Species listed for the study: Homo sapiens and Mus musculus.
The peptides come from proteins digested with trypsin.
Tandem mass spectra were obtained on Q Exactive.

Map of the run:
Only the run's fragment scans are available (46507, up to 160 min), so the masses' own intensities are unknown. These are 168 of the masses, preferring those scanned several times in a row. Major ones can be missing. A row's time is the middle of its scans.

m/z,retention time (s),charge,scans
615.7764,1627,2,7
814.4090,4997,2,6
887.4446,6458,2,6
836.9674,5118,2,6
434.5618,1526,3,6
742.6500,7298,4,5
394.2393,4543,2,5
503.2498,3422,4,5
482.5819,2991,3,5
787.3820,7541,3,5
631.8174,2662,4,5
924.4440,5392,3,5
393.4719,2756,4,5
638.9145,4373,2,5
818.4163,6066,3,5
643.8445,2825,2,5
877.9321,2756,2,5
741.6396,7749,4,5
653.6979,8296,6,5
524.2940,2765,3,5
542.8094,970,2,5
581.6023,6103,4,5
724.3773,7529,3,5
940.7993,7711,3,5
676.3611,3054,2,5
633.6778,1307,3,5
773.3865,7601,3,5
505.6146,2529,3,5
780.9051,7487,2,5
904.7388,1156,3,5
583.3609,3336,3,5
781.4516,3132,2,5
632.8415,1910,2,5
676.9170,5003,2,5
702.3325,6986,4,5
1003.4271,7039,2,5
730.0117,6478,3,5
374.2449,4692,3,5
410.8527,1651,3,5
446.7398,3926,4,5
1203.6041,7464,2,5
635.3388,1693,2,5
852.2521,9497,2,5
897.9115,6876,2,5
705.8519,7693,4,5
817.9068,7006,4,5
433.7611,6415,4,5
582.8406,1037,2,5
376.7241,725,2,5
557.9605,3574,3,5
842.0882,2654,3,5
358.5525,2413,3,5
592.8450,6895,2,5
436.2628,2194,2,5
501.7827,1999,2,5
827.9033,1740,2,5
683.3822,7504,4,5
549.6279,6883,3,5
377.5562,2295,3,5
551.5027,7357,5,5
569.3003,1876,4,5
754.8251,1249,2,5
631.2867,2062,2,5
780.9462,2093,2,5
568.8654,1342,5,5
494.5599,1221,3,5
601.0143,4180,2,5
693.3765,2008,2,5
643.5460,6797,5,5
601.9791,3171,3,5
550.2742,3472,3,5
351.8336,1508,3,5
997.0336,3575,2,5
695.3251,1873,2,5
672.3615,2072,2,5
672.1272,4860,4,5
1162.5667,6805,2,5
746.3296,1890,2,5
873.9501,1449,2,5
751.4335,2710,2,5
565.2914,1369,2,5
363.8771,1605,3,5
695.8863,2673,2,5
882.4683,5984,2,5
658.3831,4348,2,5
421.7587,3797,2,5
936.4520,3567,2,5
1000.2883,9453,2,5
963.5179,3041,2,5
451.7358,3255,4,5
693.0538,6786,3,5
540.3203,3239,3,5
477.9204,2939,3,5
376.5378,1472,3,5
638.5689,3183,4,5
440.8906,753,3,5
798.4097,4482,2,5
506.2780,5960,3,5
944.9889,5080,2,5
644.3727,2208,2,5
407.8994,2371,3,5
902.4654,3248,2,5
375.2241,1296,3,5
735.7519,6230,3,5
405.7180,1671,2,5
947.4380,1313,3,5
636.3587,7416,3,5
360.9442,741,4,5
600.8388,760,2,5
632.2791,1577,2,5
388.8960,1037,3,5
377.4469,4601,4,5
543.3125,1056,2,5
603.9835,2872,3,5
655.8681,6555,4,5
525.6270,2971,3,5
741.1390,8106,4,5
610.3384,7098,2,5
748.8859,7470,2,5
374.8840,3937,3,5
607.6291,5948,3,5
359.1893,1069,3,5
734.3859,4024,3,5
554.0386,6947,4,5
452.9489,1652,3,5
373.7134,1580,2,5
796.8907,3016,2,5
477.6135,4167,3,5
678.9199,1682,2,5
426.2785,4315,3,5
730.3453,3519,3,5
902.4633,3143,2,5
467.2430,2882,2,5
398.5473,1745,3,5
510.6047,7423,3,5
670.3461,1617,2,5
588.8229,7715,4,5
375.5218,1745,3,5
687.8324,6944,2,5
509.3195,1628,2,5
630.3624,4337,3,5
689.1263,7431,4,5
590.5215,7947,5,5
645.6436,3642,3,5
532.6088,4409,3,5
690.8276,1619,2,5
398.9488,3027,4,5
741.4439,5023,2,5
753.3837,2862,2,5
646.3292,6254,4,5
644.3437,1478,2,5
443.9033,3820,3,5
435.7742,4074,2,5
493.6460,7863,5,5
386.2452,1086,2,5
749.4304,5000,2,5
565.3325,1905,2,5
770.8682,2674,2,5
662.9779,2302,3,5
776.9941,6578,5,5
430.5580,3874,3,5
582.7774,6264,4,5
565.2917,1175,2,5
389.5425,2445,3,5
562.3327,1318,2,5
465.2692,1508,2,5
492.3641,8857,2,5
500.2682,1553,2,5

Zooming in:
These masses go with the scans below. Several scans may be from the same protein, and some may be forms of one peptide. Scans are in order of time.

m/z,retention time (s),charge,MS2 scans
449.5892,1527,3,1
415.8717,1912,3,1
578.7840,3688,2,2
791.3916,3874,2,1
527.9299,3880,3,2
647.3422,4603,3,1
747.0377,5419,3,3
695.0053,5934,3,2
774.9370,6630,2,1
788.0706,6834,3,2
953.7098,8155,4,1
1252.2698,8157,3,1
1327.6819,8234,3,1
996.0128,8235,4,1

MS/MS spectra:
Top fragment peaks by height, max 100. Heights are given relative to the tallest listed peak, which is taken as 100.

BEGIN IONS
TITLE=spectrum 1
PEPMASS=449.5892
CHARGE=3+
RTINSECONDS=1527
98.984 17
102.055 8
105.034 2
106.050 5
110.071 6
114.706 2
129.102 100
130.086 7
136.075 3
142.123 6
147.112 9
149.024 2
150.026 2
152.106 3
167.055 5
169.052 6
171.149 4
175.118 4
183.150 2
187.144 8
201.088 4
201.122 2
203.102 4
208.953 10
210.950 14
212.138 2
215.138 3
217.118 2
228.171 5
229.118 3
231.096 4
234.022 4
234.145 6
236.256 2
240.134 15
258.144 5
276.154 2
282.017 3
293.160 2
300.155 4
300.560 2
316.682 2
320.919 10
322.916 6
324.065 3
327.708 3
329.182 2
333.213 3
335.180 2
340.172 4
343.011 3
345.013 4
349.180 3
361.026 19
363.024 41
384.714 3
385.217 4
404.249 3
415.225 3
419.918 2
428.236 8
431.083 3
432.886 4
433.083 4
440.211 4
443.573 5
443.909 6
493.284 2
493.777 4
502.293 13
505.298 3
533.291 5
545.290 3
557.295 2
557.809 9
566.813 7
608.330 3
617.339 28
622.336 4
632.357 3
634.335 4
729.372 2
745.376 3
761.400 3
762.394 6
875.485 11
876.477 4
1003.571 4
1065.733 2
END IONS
Proposed peptides:
1. LTEKLQETKEK: very strong, 99%
From: Protein FAM210A (FAM210A, Q96ND0)
Fragment assignments:
y1+	147.112
y2+	276.154
y3+	404.249
y4+	505.298
y5+	634.335
y6+	762.394
y7+	875.485
y8+	1003.571
y8++	502.293
y9++	566.813
y10++	617.339
b2+	215.138
y1-H2O+	129.102
y1-NH3+	130.086
y2-H2O+	258.144
y6-NH3+	745.376
y8-H2O++	493.284
y8-NH3++	493.777
y9-H2O++	557.809
y10-H2O++	608.330
a2+	187.144
precursor-NH3+++	443.909
imm(E)	102.055
Probably mixed in: EKAEKEVAEVKS [z=3] - y1+ 106.050, y2+ 234.145, b3+ 329.182, y3+ 333.213, y5+ 533.291, y6+ 632.357, y7+ 761.400

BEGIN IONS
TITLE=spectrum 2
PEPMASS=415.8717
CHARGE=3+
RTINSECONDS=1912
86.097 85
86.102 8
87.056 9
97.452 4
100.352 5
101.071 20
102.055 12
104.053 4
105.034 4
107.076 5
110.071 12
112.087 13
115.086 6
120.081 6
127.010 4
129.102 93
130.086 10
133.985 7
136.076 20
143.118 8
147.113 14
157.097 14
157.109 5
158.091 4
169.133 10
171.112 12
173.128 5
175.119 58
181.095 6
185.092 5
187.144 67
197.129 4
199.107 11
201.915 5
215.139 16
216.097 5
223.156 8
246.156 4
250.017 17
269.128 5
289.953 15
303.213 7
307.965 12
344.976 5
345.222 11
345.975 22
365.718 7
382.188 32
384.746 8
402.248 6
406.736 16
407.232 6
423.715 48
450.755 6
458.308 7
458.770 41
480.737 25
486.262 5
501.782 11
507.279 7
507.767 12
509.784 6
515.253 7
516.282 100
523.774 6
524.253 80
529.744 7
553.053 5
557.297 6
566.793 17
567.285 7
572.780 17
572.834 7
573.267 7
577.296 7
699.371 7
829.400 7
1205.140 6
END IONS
Proposed peptides:
1. TPSNPTGMERR: very strong, 99%
From: DNA polymerase subunit gamma-1 (POLG, P54098)
Fragment assignments:
y1+	175.119
y7++	423.715
y8++	480.737
y9++	524.253
y10++	572.780
y10+++	382.188
b2+	199.107
y1-H2O+	157.109
y1-NH3+	158.091
y7-NH3+	829.400
b2-H2O+	181.095
a2+	171.112
imm(N)	87.056
imm(E)	102.055
imm(M)	104.053
imm(R-NH3)	112.087

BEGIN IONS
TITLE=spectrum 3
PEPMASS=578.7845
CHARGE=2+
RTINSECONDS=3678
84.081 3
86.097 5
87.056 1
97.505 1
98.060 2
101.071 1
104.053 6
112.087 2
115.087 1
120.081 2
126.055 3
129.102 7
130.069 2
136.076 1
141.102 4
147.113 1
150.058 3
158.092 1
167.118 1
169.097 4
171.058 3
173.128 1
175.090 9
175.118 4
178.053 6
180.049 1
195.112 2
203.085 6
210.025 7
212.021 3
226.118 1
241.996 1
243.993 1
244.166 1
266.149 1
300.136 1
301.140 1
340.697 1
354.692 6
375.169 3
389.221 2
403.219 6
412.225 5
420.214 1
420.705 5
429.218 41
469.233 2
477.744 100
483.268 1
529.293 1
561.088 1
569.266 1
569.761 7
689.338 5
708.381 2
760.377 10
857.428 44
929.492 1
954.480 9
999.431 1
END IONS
Proposed peptides:
1. MAPPASRAPQM: very strong, 99%
From: Coiled-coil-helix-coiled-coil-helix domain-containing protein 2 (CHCHD2, Q9Y6H1) (or a close relative)
Fragment assignments:
y1+	150.058
y3+	375.169
y6+	689.338
y7+	760.377
y8+	857.428
y8++	429.218
y9+	954.480
y9++	477.744
b2+	203.085
b3+	300.136
y8-H2O++	420.214
y8-NH3++	420.705
y9-NH3++	469.233
a2+	175.090
int. AP-CO	141.102
int. PP-CO	167.118
int. AP	169.097
int. PP	195.112
int. PQ	226.118
int. APP	266.149
int. PASRA	483.268
imm(Q)	101.071
imm(M)	104.053
imm(R-NH3)	112.087

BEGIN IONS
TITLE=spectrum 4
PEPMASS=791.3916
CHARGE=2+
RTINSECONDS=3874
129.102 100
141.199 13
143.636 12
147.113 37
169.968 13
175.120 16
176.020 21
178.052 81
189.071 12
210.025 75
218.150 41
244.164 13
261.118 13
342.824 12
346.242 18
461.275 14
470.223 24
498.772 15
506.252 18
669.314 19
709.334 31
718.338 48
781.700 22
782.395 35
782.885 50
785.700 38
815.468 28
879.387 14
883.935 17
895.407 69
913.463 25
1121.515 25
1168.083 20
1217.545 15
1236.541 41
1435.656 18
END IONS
Proposed peptides:
1. MAFRYPEPEDKAK: very strong, 99%
From: NAD-dependent malic enzyme, mitochondrial (ME2, P23368)
Fragment assignments:
y1+	147.113
y2+	218.150
y3+	346.242
y4+	461.275
y8+	913.463
b4+	506.252
b5+	669.314
b7+	895.407
b9+	1121.515
b10+	1236.541
b12+	1435.656
b12++	718.338
y1-H2O+	129.102
b12-H2O++	709.334
precursor-H2O++	782.395
precursor-NH3++	782.885
int. PEDK	470.223

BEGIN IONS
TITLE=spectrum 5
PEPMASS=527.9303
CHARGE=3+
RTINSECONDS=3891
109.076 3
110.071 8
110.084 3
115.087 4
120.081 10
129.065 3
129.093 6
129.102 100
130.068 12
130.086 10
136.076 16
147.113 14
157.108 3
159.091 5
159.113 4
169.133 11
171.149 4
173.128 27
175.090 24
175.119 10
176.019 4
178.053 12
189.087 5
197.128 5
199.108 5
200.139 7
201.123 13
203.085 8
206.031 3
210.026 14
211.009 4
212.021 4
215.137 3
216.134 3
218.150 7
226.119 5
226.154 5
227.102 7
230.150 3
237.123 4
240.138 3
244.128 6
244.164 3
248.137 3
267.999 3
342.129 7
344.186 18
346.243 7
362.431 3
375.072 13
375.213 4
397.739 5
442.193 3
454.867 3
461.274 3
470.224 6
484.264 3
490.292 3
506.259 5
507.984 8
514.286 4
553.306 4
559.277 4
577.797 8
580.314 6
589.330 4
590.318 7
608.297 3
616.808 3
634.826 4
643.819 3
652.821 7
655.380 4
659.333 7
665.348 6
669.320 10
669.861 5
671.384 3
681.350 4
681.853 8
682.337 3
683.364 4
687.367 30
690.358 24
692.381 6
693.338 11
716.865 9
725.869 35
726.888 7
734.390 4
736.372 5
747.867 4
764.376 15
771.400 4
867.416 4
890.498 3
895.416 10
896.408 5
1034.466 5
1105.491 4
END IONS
Same neutral mass as scan 4, at another charge and at about the same time. The peaks in common include scan 4's b4+, b5+, b7+, y1+, y2+, y3+ and y4+.
Proposed peptides:
1. MAFRYPEPEDKAK: very strong, 99%
From: NAD-dependent malic enzyme, mitochondrial (ME2, P23368)
Fragment assignments:
y1+	147.113
y2+	218.150
y3+	346.243
y4+	461.274
y5+	590.318
y6+	687.367
y6++	344.186
y10++	616.808
y11++	690.358
y12++	725.869
b2+	203.085
b4+	506.259
b5+	669.320
b7+	895.416
y1-H2O+	129.102
y1-NH3+	130.086
y2-H2O+	200.139
y2-NH3+	201.123
y10-NH3++	608.297
y11-H2O++	681.350
y12-H2O++	716.865
a2+	175.090
a7+	867.416
int. PED	342.129
int. AFR	375.213
int. PEDK	470.224
imm(F)	120.081
imm(Y)	136.076

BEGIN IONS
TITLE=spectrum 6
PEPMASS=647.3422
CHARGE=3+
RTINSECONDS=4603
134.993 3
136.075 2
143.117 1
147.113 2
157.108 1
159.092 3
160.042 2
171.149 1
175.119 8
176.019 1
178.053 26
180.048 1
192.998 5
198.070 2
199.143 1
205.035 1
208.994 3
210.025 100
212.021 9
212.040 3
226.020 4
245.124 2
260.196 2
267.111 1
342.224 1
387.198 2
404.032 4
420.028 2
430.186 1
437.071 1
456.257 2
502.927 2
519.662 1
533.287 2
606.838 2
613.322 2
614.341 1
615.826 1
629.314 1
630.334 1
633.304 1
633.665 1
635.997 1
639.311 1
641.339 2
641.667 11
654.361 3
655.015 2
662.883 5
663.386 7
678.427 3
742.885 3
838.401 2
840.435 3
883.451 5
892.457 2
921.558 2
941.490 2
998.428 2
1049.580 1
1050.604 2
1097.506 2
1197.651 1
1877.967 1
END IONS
Proposed peptides:
1. RAVEPTWLTASNARPDR: strong, 90%
From: DNA polymerase subunit gamma-1 (POLG, P54098)
Fragment assignments:
y1+	175.119
y3+	387.198
y5+	614.341
y13++	742.885
y16++	892.457
b4+	456.257
b6+	654.361
b7+	840.435
b16++	883.451
y1-H2O+	157.108
precursor-H2O+++	641.339
precursor-NH3+++	641.667
imm(W)	159.092

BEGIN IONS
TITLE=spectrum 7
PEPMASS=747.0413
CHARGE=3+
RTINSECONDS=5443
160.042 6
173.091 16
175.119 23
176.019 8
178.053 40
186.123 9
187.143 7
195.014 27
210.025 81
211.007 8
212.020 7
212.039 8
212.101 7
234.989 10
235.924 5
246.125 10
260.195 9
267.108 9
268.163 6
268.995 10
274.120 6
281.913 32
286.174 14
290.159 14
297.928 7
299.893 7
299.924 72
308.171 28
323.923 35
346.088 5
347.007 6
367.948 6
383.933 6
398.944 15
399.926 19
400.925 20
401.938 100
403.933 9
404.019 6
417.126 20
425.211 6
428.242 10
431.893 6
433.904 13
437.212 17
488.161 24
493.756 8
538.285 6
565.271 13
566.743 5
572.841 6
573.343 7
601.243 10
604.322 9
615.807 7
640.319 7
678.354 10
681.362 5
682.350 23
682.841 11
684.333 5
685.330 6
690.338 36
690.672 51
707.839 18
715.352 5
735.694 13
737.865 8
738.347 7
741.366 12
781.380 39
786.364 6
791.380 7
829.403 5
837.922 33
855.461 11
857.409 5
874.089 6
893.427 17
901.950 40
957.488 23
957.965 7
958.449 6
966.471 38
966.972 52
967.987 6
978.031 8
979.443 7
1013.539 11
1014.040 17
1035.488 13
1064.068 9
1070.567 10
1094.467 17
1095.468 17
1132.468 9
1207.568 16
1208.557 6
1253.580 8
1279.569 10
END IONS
Proposed peptides:
1. GLHEQIFGQGGEMPGEAAVRR: strong, 90%
From: DNA polymerase subunit gamma-1 (POLG, P54098)
Fragment assignments:
y1+	175.119
y8++	428.242
y9++	493.756
y14++	707.839
y15++	781.380
y16++	837.922
y17++	901.950
y18++	966.471
y19+++	690.338
b3+	308.171
b4+	437.212
b5+	565.271
b6+	678.354
b12+	1253.580
y16-NH3++	829.403
y17-NH3++	893.427
y18-NH3++	957.965
b3-H2O+	290.159
precursor-NH3+++	741.366
y19+++ M+1	690.672
y18++ M+1	966.972

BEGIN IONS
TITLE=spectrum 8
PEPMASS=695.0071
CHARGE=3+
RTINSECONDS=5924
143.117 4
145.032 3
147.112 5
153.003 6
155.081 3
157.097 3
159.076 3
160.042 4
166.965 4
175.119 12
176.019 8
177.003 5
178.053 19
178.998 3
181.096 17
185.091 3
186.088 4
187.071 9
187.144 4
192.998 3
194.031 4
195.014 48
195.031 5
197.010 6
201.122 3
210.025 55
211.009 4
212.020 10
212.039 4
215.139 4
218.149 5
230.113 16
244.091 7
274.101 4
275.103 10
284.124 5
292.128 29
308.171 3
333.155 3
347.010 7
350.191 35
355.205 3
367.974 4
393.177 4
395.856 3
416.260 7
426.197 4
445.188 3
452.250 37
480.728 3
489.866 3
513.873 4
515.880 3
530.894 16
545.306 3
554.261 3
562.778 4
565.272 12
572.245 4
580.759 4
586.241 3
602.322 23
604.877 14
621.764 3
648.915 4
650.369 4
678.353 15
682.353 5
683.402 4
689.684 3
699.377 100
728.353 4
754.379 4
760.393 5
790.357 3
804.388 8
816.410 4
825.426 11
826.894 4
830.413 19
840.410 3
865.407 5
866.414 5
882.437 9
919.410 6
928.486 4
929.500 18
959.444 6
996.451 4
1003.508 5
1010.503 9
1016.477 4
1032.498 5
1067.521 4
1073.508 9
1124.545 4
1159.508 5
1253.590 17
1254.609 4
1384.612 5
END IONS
Relative to scan 7, this peptide measures about 156.10 Da lighter. Shared peaks include scan 7's b3+, b5+, b6+, b12+ and y1+. Moved by the same mass, divided by the ion's charge: that scan's y8++ to 350.191 (y7++ here).
Proposed peptides:
1. GLHEQIFGQGGEMPGEAAVR: very strong, 99%
From: DNA polymerase subunit gamma-1 (POLG, P54098)
Fragment assignments:
y1+	175.119
y4+	416.260
y5+	545.306
y6+	602.322
y7+	699.377
y7++	350.191
y8+	830.413
y9+	959.444
y10+	1016.477
y11+	1073.508
b3+	308.171
b5+	565.272
b6+	678.353
b7+	825.426
b8+	882.437
b9+	1010.503
b10+	1067.521
b11+	1124.545
b11++	562.778
b12+	1253.590
b13+	1384.612
y7-NH3+	682.353
b8-NH3+	865.407
b11-NH3++	554.261
a2+	143.117
int. GGE	244.091
int. PGE	284.124
int. FGQ	333.155
int. PGEAA	426.197
b8-NH3+ M+1	866.414

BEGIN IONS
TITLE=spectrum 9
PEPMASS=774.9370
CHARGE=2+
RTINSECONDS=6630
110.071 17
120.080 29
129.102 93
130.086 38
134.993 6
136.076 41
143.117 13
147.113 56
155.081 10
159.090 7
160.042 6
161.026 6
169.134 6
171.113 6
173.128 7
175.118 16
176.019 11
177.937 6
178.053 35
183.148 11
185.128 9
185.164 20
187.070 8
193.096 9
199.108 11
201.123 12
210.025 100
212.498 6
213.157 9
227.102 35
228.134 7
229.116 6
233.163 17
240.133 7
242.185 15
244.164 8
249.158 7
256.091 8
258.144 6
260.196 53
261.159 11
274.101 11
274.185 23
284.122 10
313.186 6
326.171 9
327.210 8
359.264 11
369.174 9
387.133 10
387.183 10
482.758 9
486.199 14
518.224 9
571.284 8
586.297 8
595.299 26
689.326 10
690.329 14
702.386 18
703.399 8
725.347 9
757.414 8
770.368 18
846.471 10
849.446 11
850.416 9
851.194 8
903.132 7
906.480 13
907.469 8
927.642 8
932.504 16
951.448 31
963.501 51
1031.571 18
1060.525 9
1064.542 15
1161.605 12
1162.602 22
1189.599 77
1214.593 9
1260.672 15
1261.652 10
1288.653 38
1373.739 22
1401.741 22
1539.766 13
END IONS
Proposed peptides:
1. AVRVFEFGGPEVLK isolated at M+1: very strong, 99%
From: Quinone oxidoreductase (CRYZ, Q08257)
Fragment assignments:
y1+	147.113
y2+	260.196
y3+	359.264
y8+	846.471
b2+	171.113
b3+	327.210
b6+	702.386
b7+	849.446
b8+	906.480
b9+	963.501
b11+	1189.599
b11++	595.299
b12+	1288.653
b13+	1401.741
y1-H2O+	129.102
y1-NH3+	130.086
y2-H2O+	242.185
b11-H2O++	586.297
a2+	143.117
a11+	1161.605
a12+	1260.672
int. GPE	284.122
int. PEV	326.171
imm(F)	120.080
a11+ M+1	1162.602

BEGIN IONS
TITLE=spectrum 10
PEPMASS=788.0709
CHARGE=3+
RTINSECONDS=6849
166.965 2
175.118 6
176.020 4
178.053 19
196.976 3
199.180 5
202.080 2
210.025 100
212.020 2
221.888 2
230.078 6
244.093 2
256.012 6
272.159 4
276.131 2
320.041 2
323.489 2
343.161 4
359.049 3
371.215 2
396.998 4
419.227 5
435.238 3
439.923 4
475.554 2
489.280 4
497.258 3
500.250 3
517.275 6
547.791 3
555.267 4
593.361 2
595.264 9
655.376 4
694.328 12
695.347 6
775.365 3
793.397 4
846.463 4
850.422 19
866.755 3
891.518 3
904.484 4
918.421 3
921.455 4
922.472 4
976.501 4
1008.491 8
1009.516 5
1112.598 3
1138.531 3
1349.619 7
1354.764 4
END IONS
Proposed peptides:
1. DNLAKLPTGTTLESAGVVC[+57.0215]PYR: very strong, 99%
From: DNA polymerase subunit gamma-1 (POLG, P54098)
Fragment assignments:
y1+	175.118
y3+	435.238
y4+	595.264
y5+	694.328
y6+	793.397
y7+	850.422
y8+	921.455
y9+	1008.491
b2+	230.078
b3+	343.161
b6+	655.376
b11+	1112.598
b11-H2O++	547.791
a2+	202.080

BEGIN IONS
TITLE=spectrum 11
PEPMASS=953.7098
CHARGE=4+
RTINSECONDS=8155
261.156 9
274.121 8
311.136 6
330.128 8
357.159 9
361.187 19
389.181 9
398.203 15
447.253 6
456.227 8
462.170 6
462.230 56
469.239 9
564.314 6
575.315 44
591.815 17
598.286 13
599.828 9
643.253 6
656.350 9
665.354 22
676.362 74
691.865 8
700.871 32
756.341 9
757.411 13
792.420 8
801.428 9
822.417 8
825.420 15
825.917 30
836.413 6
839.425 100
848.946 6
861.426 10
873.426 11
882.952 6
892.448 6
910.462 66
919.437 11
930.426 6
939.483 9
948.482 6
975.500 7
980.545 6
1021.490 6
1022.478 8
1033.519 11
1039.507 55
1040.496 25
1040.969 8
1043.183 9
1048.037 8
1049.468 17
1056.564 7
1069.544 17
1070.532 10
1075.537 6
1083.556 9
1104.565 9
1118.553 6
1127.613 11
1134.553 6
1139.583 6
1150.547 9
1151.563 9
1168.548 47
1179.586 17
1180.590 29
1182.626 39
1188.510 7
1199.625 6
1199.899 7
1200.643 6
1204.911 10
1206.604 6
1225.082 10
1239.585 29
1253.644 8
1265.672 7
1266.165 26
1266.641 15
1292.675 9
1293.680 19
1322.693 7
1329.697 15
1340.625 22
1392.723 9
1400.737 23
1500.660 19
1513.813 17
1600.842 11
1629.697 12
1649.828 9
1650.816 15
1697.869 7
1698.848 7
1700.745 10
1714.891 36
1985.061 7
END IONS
Proposed peptides:
1. AMASINERPVIFALSNPTAQAEC[+57.0215]TAEEAYTLTEGR: very strong, 99%
From: NAD-dependent malic enzyme, mitochondrial (ME2, P23368)
Fragment assignments:
y3+	361.187
y4+	462.230
y5+	575.315
y6+	676.362
y7+	839.425
y8+	910.462
y9+	1039.507
y10+	1168.548
y11+	1239.585
y12+	1340.625
y13+	1500.660
y14+	1629.697
y15+	1700.745
y19++	1049.468
b3+	274.121
b8+	873.426
b10+	1069.544
b11+	1182.626
b11++	591.815
b12+	1329.697
b12++	665.354
b13+	1400.737
b13++	700.871
b14+	1513.813
b14++	757.411
b15+	1600.842
b16+	1714.891
y8-H2O+	892.448
y9-H2O+	1021.490
y9-NH3+	1022.478
y10-H2O+	1150.547
y19-NH3++	1040.969
b5-H2O+	456.227
b12-H2O++	656.350
b13-H2O++	691.865
b15-NH3++	792.420
b16-NH3+	1697.869
b16-H2O++	848.946
b18-NH3++	948.482
b20-NH3++	1048.037
b21-NH3++	1083.556
int. AEE	330.128
int. PTAQ	398.203
int. PTAQA	469.239
int. PTAQAE	598.286

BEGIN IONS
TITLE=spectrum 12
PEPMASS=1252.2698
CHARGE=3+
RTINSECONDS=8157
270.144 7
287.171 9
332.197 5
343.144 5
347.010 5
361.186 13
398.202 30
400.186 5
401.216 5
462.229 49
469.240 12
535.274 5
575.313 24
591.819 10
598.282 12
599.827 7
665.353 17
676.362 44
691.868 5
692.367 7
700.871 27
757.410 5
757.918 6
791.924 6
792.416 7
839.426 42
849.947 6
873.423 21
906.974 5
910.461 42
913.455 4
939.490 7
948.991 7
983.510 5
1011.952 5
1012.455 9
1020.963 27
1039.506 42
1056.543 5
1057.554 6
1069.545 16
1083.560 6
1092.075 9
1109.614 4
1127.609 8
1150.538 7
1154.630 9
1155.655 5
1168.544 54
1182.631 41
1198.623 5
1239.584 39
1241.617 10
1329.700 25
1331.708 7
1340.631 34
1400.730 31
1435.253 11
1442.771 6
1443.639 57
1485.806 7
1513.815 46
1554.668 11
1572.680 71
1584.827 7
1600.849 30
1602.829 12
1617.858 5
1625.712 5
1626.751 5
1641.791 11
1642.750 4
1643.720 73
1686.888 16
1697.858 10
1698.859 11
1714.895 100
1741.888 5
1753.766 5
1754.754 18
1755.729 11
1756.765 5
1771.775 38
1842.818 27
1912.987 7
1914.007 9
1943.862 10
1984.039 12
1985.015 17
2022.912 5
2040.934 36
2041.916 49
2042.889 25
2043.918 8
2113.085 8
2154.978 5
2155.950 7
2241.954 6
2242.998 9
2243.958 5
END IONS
Compared with scan 11, this peptide measures about 57.02 Da lighter. The peaks in common include scan 11's y5+, y6+, y7+, y8+, y9+, y10+, y11+ and y12+. Shifted by that mass, divided by the ion's charge: scan 11's y13+ to 1443.639, y14+ to 1572.680, y15+ to 1643.720, y19++ to 1020.963.
Proposed peptides:
1. AMASINERPVIFALSNPTAQAECTAEEAYTLTEGR: very strong, 99%
From: NAD-dependent malic enzyme, mitochondrial (ME2, P23368)
Fragment assignments:
y3+	361.186
y4+	462.229
y5+	575.313
y6+	676.362
y7+	839.426
y8+	910.461
y9+	1039.506
y10+	1168.544
y11+	1239.584
y12+	1340.631
y13+	1443.639
y14+	1572.680
y15+	1643.720
y16+	1771.775
y17+	1842.818
y18+	1943.862
y19+	2040.934
y19++	1020.963
y20+	2154.978
b8+	873.423
b10+	1069.545
b10++	535.274
b11+	1182.631
b11++	591.819
b12+	1329.700
b12++	665.353
b13+	1400.730
b13++	700.871
b14+	1513.815
b14++	757.410
b15+	1600.849
b16+	1714.895
b18+	1912.987
b19+	1984.039
b20++	1056.543
b21++	1092.075
y10-H2O+	1150.538
y14-H2O+	1554.668
y15-H2O+	1625.712
y16-H2O+	1753.766
y16-NH3+	1754.754
y19-H2O+	2022.912
y19-H2O++	1011.952
y19-NH3++	1012.455
b4-H2O+	343.144
b13-H2O++	691.868
b15-H2O++	791.924
b15-NH3++	792.416
b19-H2O++	983.510
b21-NH3++	1083.560
a11+	1154.630
a16+	1686.888
int. PTA	270.144
int. IFA	332.197
int. PTAQ	398.202
int. PTAQA	469.240
int. PTAQAE	598.282
b13-H2O++ M+1	692.367
b14++ M+1	757.918
b18+ M+1	1914.007

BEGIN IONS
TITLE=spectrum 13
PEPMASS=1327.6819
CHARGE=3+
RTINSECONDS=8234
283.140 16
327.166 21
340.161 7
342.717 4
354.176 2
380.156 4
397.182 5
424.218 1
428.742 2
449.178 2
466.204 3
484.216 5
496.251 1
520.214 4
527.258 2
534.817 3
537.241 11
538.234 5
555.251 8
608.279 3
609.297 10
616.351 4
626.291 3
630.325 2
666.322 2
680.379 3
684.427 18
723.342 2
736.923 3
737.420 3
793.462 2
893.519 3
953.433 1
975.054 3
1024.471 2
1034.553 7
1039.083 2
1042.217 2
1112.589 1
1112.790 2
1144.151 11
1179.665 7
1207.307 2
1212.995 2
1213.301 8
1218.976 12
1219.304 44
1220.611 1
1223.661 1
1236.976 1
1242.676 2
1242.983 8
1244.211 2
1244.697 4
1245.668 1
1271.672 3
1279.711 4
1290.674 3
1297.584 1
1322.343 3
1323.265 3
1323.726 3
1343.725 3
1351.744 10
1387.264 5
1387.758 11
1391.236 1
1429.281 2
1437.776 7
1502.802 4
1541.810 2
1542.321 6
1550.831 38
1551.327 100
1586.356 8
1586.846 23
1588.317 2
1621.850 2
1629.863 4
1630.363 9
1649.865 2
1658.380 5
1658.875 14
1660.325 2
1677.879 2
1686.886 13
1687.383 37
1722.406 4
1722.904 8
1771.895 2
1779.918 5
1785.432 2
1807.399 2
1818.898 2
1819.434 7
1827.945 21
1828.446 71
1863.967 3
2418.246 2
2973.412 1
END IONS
Proposed peptides:
1. [+42.0106]-AAAAPNAGGSAPETAGSAEAPLQYSLLLQYLVGDKRQPR: very strong, 99%
From: Mitochondrial import inner membrane translocase subunit Tim22 (TIMM22, Q9Y584)
Fragment assignments:
y5+	684.427
y5++	342.717
y7++	428.742
y9++	534.817
y10++	616.351
y11++	680.379
y12++	736.923
y13++	793.462
y15++	893.519
y16++	975.054
y17++	1039.083
y19++	1144.151
y20++	1179.665
y22++	1279.711
y24++	1351.744
y25++	1387.264
y26++	1437.776
y28++	1550.831
y29++	1586.356
y30++	1629.863
y31++	1658.380
y32++	1686.886
y33++	1722.406
y35++	1827.945
b4+	327.166
b5+	424.218
b7+	609.297
b8+	666.322
b9+	723.342
y26-NH3++	1429.281
y28-H2O++	1541.810
y28-NH3++	1542.321
y31-NH3++	1649.865
y32-H2O++	1677.879
y35-NH3++	1819.434
int. APN	283.140
int. PNAG	340.161
int. AAPN	354.176
int. PNAGG	397.182
int. PNAGGS	484.216
y12++ M+1	737.420
y25++ M+1	1387.758
y28++ M+1	1551.327
y29++ M+1	1586.846
y30++ M+1	1630.363
y31++ M+1	1658.875
y32++ M+1	1687.383
y33++ M+1	1722.904
y35++ M+1	1828.446

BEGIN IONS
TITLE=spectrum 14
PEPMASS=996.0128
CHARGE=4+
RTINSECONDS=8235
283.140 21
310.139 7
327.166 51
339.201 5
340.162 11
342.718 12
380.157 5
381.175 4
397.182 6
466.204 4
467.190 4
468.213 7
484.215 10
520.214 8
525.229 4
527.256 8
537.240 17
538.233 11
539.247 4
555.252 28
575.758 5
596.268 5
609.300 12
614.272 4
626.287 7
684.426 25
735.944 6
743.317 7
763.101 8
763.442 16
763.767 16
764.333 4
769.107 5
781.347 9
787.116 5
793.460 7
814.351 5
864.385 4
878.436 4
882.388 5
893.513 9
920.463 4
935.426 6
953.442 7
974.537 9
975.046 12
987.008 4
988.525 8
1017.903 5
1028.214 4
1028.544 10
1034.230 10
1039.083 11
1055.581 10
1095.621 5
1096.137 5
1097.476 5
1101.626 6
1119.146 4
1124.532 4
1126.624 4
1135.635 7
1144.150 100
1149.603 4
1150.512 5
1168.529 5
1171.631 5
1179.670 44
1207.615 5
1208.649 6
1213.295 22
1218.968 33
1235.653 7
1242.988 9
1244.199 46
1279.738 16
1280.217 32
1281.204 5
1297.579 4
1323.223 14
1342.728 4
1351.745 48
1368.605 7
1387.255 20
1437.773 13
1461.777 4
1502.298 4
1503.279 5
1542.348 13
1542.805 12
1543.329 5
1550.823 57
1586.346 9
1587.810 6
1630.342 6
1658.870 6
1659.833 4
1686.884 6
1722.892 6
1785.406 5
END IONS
The same neutral mass as scan 13, at another charge and at about the same time. Recurring here: scan 13's y19++, y20++, y24++, y25++, y26++, y28++, y29++ and y32++.
Proposed peptides:
1. [+42.0106]-AAAAPNAGGSAPETAGSAEAPLQYSLLLQYLVGDKRQPR: strong, 90%
From: Mitochondrial import inner membrane translocase subunit Tim22 (TIMM22, Q9Y584)
Fragment assignments:
y5+	684.426
y5++	342.718
y13++	793.460
y15++	893.513
y16++	975.046
y17++	1039.083
y18++	1095.621
y19++	1144.150
y19+++	763.101
y20++	1179.670
y21++	1244.199
y23++	1323.223
y24++	1351.745
y25++	1387.255
y26++	1437.773
y27++	1502.298
y28++	1550.823
y28+++	1034.230
y29++	1586.346
y32++	1686.884
y35+++	1218.968
b4+	327.166
b7+	609.300
y11-NH3+	1342.728
y19-NH3++	1135.635
b11-NH3+	864.385
int. APN	283.140
int. PLQ	339.201
int. PNAG	340.162
int. PNAGG	397.182
int. PNAGGS	484.215
y19+++ M+1	763.442

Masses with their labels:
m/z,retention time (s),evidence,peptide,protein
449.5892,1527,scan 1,LTEKLQETKEK,FAM210A
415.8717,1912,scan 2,TPSNPTGMERR,POLG
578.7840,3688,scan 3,MAPPASRAPQM,CHCHD2 (or a close relative)
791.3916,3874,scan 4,MAFRYPEPEDKAK,ME2
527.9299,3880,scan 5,MAFRYPEPEDKAK,ME2
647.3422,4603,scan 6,RAVEPTWLTASNARPDR,POLG
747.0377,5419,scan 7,GLHEQIFGQGGEMPGEAAVRR,POLG
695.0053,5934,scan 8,GLHEQIFGQGGEMPGEAAVR,POLG
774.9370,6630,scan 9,AVRVFEFGGPEVLK isolated at M+1,CRYZ
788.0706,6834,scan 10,DNLAKLPTGTTLESAGVVC[+57.0215]PYR,POLG
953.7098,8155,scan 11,AMASINERPVIFALSNPTAQAEC[+57.0215]TAEEAYTLTEGR,ME2
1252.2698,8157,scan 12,AMASINERPVIFALSNPTAQAECTAEEAYTLTEGR,ME2
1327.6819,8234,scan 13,[+42.0106]-AAAAPNAGGSAPETAGSAEAPLQYSLLLQYLVGDKRQPR,TIMM22
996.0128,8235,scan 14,[+42.0106]-AAAAPNAGGSAPETAGSAEAPLQYSLLLQYLVGDKRQPR,TIMM22

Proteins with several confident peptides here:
- Scans 2, 6, 7, 8 and 10: 5 peptides of DNA polymerase subunit gamma-1 (POLG, P54098). These scans cover residues 82-102, 629-650, 853-869 and 1199-1209 of its 1239 residues.
- Scans 4, 5, 11 and 12: 2 peptides of NAD-dependent malic enzyme, mitochondrial (ME2, P23368). These scans cover residues 406-440 and 539-551 of its 584 residues.